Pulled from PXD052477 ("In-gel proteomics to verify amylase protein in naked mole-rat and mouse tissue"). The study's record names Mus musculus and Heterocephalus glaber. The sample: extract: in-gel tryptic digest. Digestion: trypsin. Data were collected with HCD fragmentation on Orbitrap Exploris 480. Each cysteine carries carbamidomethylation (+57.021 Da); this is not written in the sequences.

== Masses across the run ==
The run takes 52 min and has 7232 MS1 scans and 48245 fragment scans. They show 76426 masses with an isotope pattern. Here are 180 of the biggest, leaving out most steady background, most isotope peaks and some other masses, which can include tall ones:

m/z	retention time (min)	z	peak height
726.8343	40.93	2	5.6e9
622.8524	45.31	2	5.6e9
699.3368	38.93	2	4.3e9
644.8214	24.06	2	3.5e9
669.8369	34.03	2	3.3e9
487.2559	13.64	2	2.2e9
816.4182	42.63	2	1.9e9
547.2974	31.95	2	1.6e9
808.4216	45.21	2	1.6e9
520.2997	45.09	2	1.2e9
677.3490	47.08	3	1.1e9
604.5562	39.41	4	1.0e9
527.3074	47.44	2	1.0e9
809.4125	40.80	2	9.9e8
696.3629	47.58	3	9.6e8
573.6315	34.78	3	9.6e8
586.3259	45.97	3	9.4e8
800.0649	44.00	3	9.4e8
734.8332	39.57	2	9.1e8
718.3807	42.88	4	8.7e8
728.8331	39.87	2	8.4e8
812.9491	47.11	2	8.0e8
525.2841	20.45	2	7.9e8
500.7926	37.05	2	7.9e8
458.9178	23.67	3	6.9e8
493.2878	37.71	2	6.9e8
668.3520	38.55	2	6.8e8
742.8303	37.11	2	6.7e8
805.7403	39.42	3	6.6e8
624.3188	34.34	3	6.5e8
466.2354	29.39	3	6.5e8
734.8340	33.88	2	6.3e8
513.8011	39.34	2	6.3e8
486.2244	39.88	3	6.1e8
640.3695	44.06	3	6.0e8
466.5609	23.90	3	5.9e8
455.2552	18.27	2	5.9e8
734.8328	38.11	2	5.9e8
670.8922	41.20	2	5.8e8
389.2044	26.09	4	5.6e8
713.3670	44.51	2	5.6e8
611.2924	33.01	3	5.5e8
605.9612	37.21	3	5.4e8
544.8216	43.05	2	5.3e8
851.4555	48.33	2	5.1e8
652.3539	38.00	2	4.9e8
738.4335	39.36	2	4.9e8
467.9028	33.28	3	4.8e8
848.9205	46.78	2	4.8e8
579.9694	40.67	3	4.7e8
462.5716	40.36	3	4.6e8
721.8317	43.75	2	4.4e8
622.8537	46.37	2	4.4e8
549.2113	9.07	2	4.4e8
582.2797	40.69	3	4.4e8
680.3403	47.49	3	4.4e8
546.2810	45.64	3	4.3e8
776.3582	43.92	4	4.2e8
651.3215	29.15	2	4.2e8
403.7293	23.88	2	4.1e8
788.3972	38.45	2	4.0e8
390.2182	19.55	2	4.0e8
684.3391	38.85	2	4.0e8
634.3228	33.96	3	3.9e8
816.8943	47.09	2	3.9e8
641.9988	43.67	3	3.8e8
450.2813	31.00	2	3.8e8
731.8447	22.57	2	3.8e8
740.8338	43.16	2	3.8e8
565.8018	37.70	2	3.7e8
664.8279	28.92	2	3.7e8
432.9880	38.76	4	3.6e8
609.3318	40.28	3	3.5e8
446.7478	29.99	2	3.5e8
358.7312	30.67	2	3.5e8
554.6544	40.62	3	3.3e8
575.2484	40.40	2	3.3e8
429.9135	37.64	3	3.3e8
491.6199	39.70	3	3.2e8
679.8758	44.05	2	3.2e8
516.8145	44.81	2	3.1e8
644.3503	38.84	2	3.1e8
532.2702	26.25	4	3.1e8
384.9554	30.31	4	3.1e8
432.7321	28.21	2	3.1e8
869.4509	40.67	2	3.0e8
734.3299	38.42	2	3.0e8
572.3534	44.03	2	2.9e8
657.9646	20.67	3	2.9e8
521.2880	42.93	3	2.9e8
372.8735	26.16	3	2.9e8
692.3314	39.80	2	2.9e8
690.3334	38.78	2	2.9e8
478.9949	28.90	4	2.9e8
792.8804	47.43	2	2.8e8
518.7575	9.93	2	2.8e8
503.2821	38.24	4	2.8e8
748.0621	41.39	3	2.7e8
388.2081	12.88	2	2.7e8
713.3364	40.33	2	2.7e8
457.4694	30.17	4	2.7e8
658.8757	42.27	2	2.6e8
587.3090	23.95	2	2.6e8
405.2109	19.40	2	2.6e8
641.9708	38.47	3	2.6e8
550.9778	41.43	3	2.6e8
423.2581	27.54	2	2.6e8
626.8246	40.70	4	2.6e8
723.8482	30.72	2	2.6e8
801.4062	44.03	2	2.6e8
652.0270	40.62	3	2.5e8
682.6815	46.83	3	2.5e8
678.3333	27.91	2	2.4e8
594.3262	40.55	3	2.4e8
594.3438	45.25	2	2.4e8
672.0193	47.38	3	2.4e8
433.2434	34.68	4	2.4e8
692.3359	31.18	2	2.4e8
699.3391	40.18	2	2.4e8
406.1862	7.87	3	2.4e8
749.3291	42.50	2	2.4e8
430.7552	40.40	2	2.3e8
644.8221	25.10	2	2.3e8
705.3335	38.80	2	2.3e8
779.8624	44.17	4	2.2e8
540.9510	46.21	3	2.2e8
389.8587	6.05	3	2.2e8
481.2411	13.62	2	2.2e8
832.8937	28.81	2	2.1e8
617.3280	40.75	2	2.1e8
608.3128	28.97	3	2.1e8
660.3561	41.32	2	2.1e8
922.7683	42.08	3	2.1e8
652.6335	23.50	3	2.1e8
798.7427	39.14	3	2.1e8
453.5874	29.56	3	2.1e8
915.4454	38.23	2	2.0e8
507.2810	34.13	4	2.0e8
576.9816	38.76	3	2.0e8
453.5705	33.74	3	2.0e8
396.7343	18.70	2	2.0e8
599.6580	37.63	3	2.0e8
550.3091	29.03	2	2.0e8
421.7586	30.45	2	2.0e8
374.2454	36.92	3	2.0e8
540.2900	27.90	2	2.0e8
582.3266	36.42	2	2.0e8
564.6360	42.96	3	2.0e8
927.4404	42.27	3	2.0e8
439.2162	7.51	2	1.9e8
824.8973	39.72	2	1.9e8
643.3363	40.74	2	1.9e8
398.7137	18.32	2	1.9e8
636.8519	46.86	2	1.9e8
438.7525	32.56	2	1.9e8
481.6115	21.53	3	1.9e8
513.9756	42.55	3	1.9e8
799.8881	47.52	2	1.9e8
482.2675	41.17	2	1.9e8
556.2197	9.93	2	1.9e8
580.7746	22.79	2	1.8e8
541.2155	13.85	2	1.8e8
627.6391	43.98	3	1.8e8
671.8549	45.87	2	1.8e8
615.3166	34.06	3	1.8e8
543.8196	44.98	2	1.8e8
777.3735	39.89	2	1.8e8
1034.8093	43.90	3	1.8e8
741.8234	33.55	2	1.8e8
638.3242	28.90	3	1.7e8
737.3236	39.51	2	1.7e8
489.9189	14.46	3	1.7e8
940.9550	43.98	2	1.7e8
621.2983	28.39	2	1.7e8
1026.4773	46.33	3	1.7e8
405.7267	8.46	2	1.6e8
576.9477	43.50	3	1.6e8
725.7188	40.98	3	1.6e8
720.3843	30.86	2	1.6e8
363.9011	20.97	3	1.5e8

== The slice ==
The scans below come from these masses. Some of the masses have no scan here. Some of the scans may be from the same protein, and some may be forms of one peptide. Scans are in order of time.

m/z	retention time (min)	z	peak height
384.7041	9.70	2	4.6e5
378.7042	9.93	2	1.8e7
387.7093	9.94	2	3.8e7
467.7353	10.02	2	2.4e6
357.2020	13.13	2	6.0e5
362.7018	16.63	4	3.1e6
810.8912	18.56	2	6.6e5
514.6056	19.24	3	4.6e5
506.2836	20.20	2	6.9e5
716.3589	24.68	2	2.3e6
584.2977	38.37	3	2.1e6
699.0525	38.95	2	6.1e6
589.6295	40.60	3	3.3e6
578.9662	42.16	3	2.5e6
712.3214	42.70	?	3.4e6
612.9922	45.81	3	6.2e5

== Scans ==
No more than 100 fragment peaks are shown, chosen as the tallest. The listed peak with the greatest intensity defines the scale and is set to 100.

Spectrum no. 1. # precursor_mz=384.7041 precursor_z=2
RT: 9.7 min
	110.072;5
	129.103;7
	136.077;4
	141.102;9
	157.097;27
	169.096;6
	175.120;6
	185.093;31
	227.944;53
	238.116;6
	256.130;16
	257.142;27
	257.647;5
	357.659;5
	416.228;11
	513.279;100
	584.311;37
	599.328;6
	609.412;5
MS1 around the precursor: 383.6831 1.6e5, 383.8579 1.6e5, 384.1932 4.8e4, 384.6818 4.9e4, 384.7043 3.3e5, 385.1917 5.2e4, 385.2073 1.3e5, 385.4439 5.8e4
Identified fragments:
ion	m/z
y1	175.12
y4	416.23
y5	513.28
y5^2	257.14
y6	584.31
b2	185.09
b3	256.13
b3-18	238.12
a2	157.10
int. PA-28	141.10
int. PA	169.10
Best match: SPAPGSPR
Est. probability: 98%
Close rivals: none
Source protein: non-specific serine/threonine protein kinase (Mast3, A0AAX6QNE8, Heterocephalus glaber)

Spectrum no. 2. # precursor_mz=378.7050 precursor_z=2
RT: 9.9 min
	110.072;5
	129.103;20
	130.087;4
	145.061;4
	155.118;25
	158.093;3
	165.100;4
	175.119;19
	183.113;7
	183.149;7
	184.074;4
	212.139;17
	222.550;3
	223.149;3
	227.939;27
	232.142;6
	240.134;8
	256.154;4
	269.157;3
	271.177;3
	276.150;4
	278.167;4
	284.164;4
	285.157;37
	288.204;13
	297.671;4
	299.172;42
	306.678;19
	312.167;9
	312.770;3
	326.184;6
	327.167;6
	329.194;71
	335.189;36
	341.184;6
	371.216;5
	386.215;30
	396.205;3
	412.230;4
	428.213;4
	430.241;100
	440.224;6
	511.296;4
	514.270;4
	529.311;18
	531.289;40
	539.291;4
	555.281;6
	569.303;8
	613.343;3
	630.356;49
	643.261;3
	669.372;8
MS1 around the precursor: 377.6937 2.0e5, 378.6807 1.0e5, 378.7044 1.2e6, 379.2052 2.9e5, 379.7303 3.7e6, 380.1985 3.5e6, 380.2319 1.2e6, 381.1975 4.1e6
Identified fragments:
ion	m/z
y1	175.12
y2	232.14
y3	329.19
y4	430.24
y5	529.31
y6^2	306.68
y7	669.37
y7^2	335.19
b2	145.06
b4	327.17
b5	428.21
y1-17	158.09
y3-17	312.17
y4-18	412.23
y5-18	511.30
y5-18^2	256.15
y6-18^2	297.67
y7-18^2	326.18
a4	299.17
int. T[Dehydrated]V-28	155.12
int. T[Dehydrated]V	183.11
int. GT[Dehydrated]V	240.13
int. GT[Dehydrated]VT	341.18
Best match: SGT[Dehydrated]VTPGR
Est. probability: 50%
Close rivals: S[Dehydrated]GTVTPGR (confidence 35%); other (confidence 15%)
These differ only in where the modification sits.
Source protein: Neuronal growth regulator 1 (Negr1, Q80Z24, Mus musculus)

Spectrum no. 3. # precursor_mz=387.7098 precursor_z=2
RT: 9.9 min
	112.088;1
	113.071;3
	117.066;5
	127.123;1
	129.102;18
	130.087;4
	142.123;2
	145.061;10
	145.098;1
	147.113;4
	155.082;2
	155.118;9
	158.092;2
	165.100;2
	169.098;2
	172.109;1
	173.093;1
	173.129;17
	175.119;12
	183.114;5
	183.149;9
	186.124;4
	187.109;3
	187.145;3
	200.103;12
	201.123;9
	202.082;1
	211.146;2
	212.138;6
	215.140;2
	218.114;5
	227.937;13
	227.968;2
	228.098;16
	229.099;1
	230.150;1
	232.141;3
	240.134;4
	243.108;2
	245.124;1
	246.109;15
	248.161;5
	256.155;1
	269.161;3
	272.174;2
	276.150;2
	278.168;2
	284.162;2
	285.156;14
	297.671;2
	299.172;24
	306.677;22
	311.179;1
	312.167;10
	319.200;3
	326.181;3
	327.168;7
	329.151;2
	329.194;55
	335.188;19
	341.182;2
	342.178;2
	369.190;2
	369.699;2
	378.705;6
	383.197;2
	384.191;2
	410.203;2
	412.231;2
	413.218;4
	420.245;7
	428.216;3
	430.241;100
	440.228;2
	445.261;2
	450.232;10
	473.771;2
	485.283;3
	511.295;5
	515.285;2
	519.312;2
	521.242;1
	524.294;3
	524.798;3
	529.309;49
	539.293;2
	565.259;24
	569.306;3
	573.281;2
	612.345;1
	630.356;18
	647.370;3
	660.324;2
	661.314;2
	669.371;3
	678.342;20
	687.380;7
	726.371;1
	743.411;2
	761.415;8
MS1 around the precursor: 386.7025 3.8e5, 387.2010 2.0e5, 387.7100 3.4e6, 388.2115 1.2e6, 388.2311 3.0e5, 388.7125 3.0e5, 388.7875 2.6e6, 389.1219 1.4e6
Identified fragments:
ion	m/z
y1	175.12
y2	232.14
y3	329.19
y4	430.24
y5	529.31
y6	630.36
y7	687.38
b2	145.06
b3	246.11
y1-17	158.09
y3-17	312.17
y4-18	412.23
y4-17	413.22
y5-18	511.30
y5-18^2	256.16
y6-18	612.35
y6-18^2	306.68
y7-18	669.37
y7-18^2	335.19
b3-18	228.10
b4-18	327.17
b5-18	428.22
a2	117.07
a3	218.11
p-18^2	378.71
int. PG	155.08
int. TV-28	173.13
int. TV-18	183.11
int. TV	201.12
imm R-17	112.09
Best match: SGTVTPGR
Est. probability: 99%
Close rivals: none
Source protein: Neuronal growth regulator 1 (Negr1, Q80Z24, Mus musculus)

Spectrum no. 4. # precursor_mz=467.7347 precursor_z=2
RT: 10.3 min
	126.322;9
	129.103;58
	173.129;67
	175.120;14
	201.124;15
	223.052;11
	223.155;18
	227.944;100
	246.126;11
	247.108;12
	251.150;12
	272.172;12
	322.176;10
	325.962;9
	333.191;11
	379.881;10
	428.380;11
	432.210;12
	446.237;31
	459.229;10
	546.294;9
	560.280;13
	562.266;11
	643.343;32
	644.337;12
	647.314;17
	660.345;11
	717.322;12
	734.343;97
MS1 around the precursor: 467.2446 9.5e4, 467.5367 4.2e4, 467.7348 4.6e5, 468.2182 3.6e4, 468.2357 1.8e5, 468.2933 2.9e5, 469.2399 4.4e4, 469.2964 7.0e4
Identified fragments:
ion	m/z
y1	175.12
y4	446.24
y5	560.28
y6	647.31
y7	734.34
b2	201.12
y7-17	717.32
a2	173.13
Best match: SLSSNPSSR
Est. probability: 99%
Close rivals: none
Source protein: non-specific serine/threonine protein kinase (Mast3, A0AAX6QNE8, Heterocephalus glaber) (or a close relative)

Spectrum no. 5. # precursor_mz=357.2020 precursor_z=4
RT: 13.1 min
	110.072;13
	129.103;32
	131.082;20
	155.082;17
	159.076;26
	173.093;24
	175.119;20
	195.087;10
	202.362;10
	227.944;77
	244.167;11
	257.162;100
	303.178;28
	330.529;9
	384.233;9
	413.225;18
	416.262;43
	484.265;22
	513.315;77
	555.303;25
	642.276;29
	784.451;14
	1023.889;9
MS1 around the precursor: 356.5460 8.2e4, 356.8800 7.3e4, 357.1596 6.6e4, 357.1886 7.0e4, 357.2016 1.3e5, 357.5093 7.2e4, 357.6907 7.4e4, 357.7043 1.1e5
Identified fragments:
ion	m/z
y1	175.12
y2	303.18
y3	416.26
Best match: EPERKEQLLQR
Est. probability: 80%
Close rivals: other (confidence 20%)

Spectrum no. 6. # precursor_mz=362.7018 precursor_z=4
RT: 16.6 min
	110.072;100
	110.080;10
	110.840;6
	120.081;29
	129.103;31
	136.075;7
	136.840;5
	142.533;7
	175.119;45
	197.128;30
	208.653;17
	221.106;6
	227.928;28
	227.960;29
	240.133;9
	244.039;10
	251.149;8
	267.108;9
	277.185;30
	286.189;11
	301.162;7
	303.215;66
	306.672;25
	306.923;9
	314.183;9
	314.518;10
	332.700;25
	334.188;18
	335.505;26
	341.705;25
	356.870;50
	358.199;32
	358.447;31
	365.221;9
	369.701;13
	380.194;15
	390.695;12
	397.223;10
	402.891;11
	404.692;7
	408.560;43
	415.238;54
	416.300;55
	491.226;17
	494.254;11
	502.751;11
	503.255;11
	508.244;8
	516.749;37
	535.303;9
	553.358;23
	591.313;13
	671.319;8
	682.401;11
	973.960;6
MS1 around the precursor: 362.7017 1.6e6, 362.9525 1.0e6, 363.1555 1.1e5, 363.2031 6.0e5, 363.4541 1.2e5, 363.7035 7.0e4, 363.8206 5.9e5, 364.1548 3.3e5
Identified fragments:
ion	m/z
y1	175.12
y2	303.22
y3	416.30
y3^2	208.65
y4	553.36
y4^2	277.19
b9^2	516.75
y2-17	286.19
y5-17^2	334.19
b4-18	397.22
b9-17^2	508.24
p-18^4	358.20
p-17^4	358.45
int. HL	251.15
imm H	110.07
imm Y	136.08
Best match: KTGQSVYMHLKR
Est. probability: 90%
Close rivals: none
Source protein: Ubiquitin carboxyl-terminal hydrolase (Usp13, A0AAX6NQP7, Heterocephalus glaber)

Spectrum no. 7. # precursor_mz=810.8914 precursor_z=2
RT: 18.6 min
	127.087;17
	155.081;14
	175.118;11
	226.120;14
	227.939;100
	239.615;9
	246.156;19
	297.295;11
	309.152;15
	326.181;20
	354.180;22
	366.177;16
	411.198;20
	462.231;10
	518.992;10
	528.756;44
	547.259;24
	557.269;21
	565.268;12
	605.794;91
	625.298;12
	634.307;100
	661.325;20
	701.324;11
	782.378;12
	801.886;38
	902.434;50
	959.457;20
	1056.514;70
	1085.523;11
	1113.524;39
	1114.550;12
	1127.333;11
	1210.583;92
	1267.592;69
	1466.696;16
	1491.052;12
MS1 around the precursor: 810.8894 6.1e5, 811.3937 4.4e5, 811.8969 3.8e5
Identified fragments:
ion	m/z
y1	175.12
y2	246.16
y4	462.23
y7	661.33
y10	902.43
y11	959.46
y12	1056.51
y12^2	528.76
y13	1113.52
y13^2	557.27
y14	1210.58
y14^2	605.79
y15	1267.59
y15^2	634.31
y18	1466.70
y19^2	782.38
b2	155.08
b3	226.12
b5	354.18
b6	411.20
b8	565.27
y15-18^2	625.30
b8-18	547.26
a2	127.09
a5	326.18
p-18^2	801.89
Best match: GPAGAGPGPGPGSGAASEAR
Est. probability: 99%
Close rivals: none
Source protein: Disks large-associated protein 3 (Dlgap3, G5BJM9, Heterocephalus glaber)

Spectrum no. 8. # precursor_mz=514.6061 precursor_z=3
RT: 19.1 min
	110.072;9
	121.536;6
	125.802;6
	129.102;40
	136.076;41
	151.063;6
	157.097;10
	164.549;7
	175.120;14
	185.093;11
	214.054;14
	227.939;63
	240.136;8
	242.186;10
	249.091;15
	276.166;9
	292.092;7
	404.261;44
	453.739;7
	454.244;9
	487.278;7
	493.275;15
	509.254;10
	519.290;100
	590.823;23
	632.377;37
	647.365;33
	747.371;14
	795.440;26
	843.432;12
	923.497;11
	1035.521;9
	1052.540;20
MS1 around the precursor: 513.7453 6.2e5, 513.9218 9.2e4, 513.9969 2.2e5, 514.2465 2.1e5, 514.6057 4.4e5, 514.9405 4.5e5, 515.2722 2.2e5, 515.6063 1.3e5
Identified fragments:
ion	m/z
y1	175.12
y2	276.17
y3	404.26
y4	519.29
y5	632.38
y6	795.44
y7	923.50
y8	1052.54
y9^2	590.82
y10^2	647.37
b2	249.09
b6	747.37
y7-17^2	453.74
y8-17	1035.52
b2-64	185.09
p-64^3	493.28
int. LK	242.19
imm Y	136.08
Best match: TM[Oxidation]LKEQYIDKTR
Est. probability: 99%
Close rivals: none
Source protein: A-type potassium channel modulatory protein DPP6 (Dpp6, Q9Z218, Mus musculus)

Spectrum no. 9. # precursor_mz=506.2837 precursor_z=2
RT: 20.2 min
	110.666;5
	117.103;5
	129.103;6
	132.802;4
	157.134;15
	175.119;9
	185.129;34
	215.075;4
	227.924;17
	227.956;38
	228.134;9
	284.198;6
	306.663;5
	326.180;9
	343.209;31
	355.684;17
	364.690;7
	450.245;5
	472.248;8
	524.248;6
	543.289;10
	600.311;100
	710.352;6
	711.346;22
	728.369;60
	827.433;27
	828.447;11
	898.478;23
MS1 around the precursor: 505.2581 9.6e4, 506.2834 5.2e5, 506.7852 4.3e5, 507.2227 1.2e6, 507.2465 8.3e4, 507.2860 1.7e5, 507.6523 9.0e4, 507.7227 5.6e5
Identified fragments:
ion	m/z
y1	175.12
y3	343.21
y4	472.25
y5	543.29
y6	600.31
y7	728.37
y7^2	364.69
y8	827.43
y9	898.48
b2	185.13
b3	284.20
y3-17	326.18
y7-18	710.35
y7-17	711.35
y7-18^2	355.68
a2	157.13
int. VQ	228.13
Best match: IAVQGAEPAR
Est. probability: 99%
Close rivals: none
Source protein: non-specific serine/threonine protein kinase (Mast3, A0AAX6QNE8, Heterocephalus glaber)

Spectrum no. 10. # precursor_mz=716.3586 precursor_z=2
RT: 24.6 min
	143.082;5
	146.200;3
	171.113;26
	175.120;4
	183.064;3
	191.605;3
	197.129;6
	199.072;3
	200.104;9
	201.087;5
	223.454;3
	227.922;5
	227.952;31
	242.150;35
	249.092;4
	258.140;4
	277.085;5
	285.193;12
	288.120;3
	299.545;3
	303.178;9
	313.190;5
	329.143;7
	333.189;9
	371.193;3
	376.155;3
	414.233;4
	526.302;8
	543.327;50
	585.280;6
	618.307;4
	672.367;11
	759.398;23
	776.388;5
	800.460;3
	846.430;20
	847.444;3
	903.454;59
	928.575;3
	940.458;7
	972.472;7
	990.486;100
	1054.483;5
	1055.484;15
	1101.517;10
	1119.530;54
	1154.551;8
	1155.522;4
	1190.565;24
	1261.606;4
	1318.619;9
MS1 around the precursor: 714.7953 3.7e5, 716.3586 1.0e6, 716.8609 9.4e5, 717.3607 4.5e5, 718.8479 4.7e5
Identified fragments:
ion	m/z
y1	175.12
y3	333.19
y5	543.33
y6	672.37
y7	759.40
y8	846.43
y9	903.45
y10	990.49
y11	1119.53
y12	1190.57
y13	1261.61
y14	1318.62
b2	171.11
b3	242.15
b4	313.19
y5-17	526.30
y7-18^2	371.19
y10-18	972.47
y11-18	1101.52
a4	285.19
int. AA	143.08
int. GAA	200.10
int. AE	201.09
int. AES	288.12
int. GAAE	329.14
Best match: LGAAESGSSEPLGTR
Est. probability: 99%
Close rivals: none
Source protein: Protein shisa-9 isoform X1 (Shisa9, A0AAX6PP91, Heterocephalus glaber)

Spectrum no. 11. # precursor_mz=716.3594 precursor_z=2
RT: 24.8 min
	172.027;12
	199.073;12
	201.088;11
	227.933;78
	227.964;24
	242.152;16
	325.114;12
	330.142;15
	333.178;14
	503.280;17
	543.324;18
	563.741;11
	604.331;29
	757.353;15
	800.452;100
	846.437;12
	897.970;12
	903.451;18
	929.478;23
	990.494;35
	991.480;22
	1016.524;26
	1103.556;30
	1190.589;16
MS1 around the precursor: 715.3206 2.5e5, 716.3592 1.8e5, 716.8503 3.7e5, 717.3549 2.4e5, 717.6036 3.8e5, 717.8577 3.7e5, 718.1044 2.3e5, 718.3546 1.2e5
The same precursor as scan 10 and at about the same time. Shared peaks include that scan's b3, y5, y8, y9, y10 and y12.
Identified fragments:
ion	m/z
y5	543.32
y8	846.44
y9	903.45
y10	990.49
y12	1190.59
b3	242.15
Best match: LGAAESGSSEPLGTR
Est. probability: 90%
Close rivals: none
Source protein: Protein shisa-9 isoform X1 (Shisa9, A0AAX6PP91, Heterocephalus glaber)

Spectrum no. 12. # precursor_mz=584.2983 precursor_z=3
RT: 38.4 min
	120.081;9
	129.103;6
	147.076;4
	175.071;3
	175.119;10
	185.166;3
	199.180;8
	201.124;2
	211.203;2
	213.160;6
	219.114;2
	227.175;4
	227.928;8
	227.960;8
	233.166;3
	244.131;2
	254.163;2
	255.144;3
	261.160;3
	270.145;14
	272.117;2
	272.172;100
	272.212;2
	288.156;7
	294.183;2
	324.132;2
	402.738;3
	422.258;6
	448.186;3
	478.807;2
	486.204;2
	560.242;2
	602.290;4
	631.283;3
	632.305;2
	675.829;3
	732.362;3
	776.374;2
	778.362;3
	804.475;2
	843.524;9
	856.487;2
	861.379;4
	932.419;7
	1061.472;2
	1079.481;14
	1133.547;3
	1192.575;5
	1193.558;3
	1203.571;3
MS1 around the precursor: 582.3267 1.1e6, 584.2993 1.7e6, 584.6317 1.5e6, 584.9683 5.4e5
Identified fragments:
ion	m/z
y1	175.12
y2	272.17
y11	1203.57
y11^2	602.29
y12^2	675.83
y13^2	732.36
b2	175.07
b3	288.16
y2-18	254.16
y2-17	255.14
b3-18	270.15
a2	147.08
int. II-28	199.18
int. SI	201.12
int. FA	219.11
int. II	227.18
int. IF-28	233.17
int. DK	244.13
int. IF	261.16
imm F	120.08
Best match: SSIIFAGGDKW[Oxidation]SVDPR
Est. probability: 35%
Close rivals: other (confidence 65%)
Source protein: Neuronal growth regulator 1 (Negr1, Q80Z24, Mus musculus), if the peptide is right

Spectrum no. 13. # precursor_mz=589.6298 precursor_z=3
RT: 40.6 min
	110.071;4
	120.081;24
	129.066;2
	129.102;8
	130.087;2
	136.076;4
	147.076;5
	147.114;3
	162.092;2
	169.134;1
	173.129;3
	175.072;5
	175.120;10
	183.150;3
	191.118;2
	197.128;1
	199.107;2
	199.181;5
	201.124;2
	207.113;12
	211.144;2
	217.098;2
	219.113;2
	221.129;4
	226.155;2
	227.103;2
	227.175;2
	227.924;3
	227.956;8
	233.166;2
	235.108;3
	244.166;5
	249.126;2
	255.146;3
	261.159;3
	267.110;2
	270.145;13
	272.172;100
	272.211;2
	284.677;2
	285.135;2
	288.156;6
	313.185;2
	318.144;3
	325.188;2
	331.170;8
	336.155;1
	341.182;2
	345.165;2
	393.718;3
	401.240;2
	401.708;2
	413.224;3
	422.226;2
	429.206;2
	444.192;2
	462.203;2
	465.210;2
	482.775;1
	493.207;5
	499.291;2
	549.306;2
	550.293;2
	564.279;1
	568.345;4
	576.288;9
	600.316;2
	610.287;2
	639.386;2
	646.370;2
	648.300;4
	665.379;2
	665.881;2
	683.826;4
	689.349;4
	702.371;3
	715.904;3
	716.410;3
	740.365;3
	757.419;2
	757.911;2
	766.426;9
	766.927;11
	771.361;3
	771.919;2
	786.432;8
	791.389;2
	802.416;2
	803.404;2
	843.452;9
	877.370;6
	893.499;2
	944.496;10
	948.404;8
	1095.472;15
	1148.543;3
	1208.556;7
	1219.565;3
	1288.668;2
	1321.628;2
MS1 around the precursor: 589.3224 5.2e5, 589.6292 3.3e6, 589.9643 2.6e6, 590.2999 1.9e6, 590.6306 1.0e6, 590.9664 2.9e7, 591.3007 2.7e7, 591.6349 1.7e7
Identified fragments:
ion	m/z
y1	175.12
y2	272.17
y10	1148.54
y11	1219.57
y11^2	610.29
y12^2	683.83
y13^2	740.37
b2	175.07
b3	288.16
b4	401.24
y2-17	255.15
b3-18	270.15
a2	147.08
int. DKW[Dioxidation]	462.20
imm F	120.08
Best match: SSIIFAGGDKW[Dioxidation]SVDPR
Est. probability: 35%
Close rivals: other (confidence 65%)
Source protein: Neuronal growth regulator 1 (Negr1, Q80Z24, Mus musculus), if the peptide is right

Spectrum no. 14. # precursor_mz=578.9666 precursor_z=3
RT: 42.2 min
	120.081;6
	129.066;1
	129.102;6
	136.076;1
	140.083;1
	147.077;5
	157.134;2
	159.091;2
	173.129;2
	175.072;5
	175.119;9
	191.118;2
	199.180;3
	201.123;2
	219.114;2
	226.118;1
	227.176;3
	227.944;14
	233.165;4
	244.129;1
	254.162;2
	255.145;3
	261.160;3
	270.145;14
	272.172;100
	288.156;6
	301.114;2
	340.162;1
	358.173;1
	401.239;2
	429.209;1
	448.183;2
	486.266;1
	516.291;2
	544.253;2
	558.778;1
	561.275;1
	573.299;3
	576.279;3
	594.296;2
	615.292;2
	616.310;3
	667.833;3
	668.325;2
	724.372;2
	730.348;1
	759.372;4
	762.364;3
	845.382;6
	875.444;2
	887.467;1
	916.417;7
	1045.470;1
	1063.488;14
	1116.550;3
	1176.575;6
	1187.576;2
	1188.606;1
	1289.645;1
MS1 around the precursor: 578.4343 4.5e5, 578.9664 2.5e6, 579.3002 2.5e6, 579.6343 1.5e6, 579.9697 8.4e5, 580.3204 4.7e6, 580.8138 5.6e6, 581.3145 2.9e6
Identified fragments:
ion	m/z
y1	175.12
y2	272.17
y4	486.27
y5	573.30
y6	759.37
y7	887.47
y10	1116.55
y10^2	558.78
y11	1187.58
y11^2	594.30
y12^2	667.83
y13^2	724.37
b2	175.07
b3	288.16
b4	401.24
y2-18	254.16
y2-17	255.15
b3-18	270.15
b12-18^2	616.31
a2	147.08
int. AG	129.07
int. SI-28	173.13
int. FA-28	191.12
int. II-28	199.18
int. SI	201.12
int. FA	219.11
int. II	227.18
int. IF-28	233.17
int. DK	244.13
int. IF	261.16
int. AGGD	301.11
int. GGDK	358.17
imm F	120.08
imm W	159.09
Best match: SSIIFAGGDKWSVDPR
Est. probability: 99%
Close rivals: none
Source protein: Neuronal growth regulator 1 (Negr1, Q80Z24, Mus musculus)

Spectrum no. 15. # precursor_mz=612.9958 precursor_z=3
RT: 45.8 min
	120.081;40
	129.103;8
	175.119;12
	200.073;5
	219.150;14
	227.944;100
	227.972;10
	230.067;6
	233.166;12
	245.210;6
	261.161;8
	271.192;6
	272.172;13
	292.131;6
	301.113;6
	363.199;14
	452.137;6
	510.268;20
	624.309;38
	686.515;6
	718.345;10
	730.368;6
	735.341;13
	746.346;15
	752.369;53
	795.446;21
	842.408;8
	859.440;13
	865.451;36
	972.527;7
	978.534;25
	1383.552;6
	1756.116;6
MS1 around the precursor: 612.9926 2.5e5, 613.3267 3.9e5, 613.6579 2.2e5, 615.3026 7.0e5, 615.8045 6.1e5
Identified fragments:
ion	m/z
y1	175.12
y3	363.20
y4	510.27
y5	624.31
y6	752.37
y7	865.45
y8	978.53
b2	261.16
b7	746.35
b8	859.44
b9	972.53
y6-17	735.34
b8-17	842.41
a2	233.17
int. N[Deamidated]GQ	301.11
imm F	120.08
Best match: LFN[Deamidated]GQQGIIIQNFSTR
Est. probability: 75%
Close rivals: LFNGQ[Deamidated]QGIIIQNFSTR (confidence 10%); LFNGQQ[Deamidated]GIIIQNFSTR (confidence 10%)
These differ only in where the modification sits.
Source protein: Neuronal growth regulator 1 (Negr1, Q80Z24, Mus musculus)

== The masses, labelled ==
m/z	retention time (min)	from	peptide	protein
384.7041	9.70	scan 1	SPAPGSPR	Mast3
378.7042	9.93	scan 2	SGT[Dehydrated]VTPGR (site uncertain)	Negr1
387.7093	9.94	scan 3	SGTVTPGR	Negr1
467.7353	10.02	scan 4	SLSSNPSSR	Mast3 (or a close relative)
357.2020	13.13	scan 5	EPERKEQLLQR (uncertain)	-
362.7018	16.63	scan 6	KTGQSVYMHLKR	Usp13
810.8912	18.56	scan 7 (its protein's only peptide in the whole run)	GPAGAGPGPGPGSGAASEAR	Dlgap3 (rests on one peptide)
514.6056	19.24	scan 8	TM[Oxidation]LKEQYIDKTR	Dpp6
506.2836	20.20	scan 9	IAVQGAEPAR	Mast3
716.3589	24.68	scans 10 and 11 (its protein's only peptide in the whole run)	LGAAESGSSEPLGTR	Shisa9 (rests on one peptide)
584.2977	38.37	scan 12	SSIIFAGGDKW[Oxidation]SVDPR (only a guess)	Negr1, if the peptide is right
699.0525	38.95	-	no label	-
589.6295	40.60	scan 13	SSIIFAGGDKW[Dioxidation]SVDPR (only a guess)	Negr1, if the peptide is right
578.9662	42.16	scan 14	SSIIFAGGDKWSVDPR	Negr1
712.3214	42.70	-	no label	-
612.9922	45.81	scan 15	LFN[Deamidated]GQQGIIIQNFSTR (site uncertain)	Negr1

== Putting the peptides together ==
- Scans 1, 4 and 9: 3 peptides of non-specific serine/threonine protein kinase (Mast3, A0AAX6QNE8, Heterocephalus glaber). These scans cover residues 983-991, 1261-1268 and 1328-1337 of its 1341 residues. 1 of the peptides could also come from a close relative.
- Scans 2, 3, 14 and 15: 3 peptides of Neuronal growth regulator 1 (Negr1, Q80Z24, Mus musculus). These scans cover residues 69-84, 226-233 and 258-273 of its 348 residues. Scans 12 and 13 may belong here too.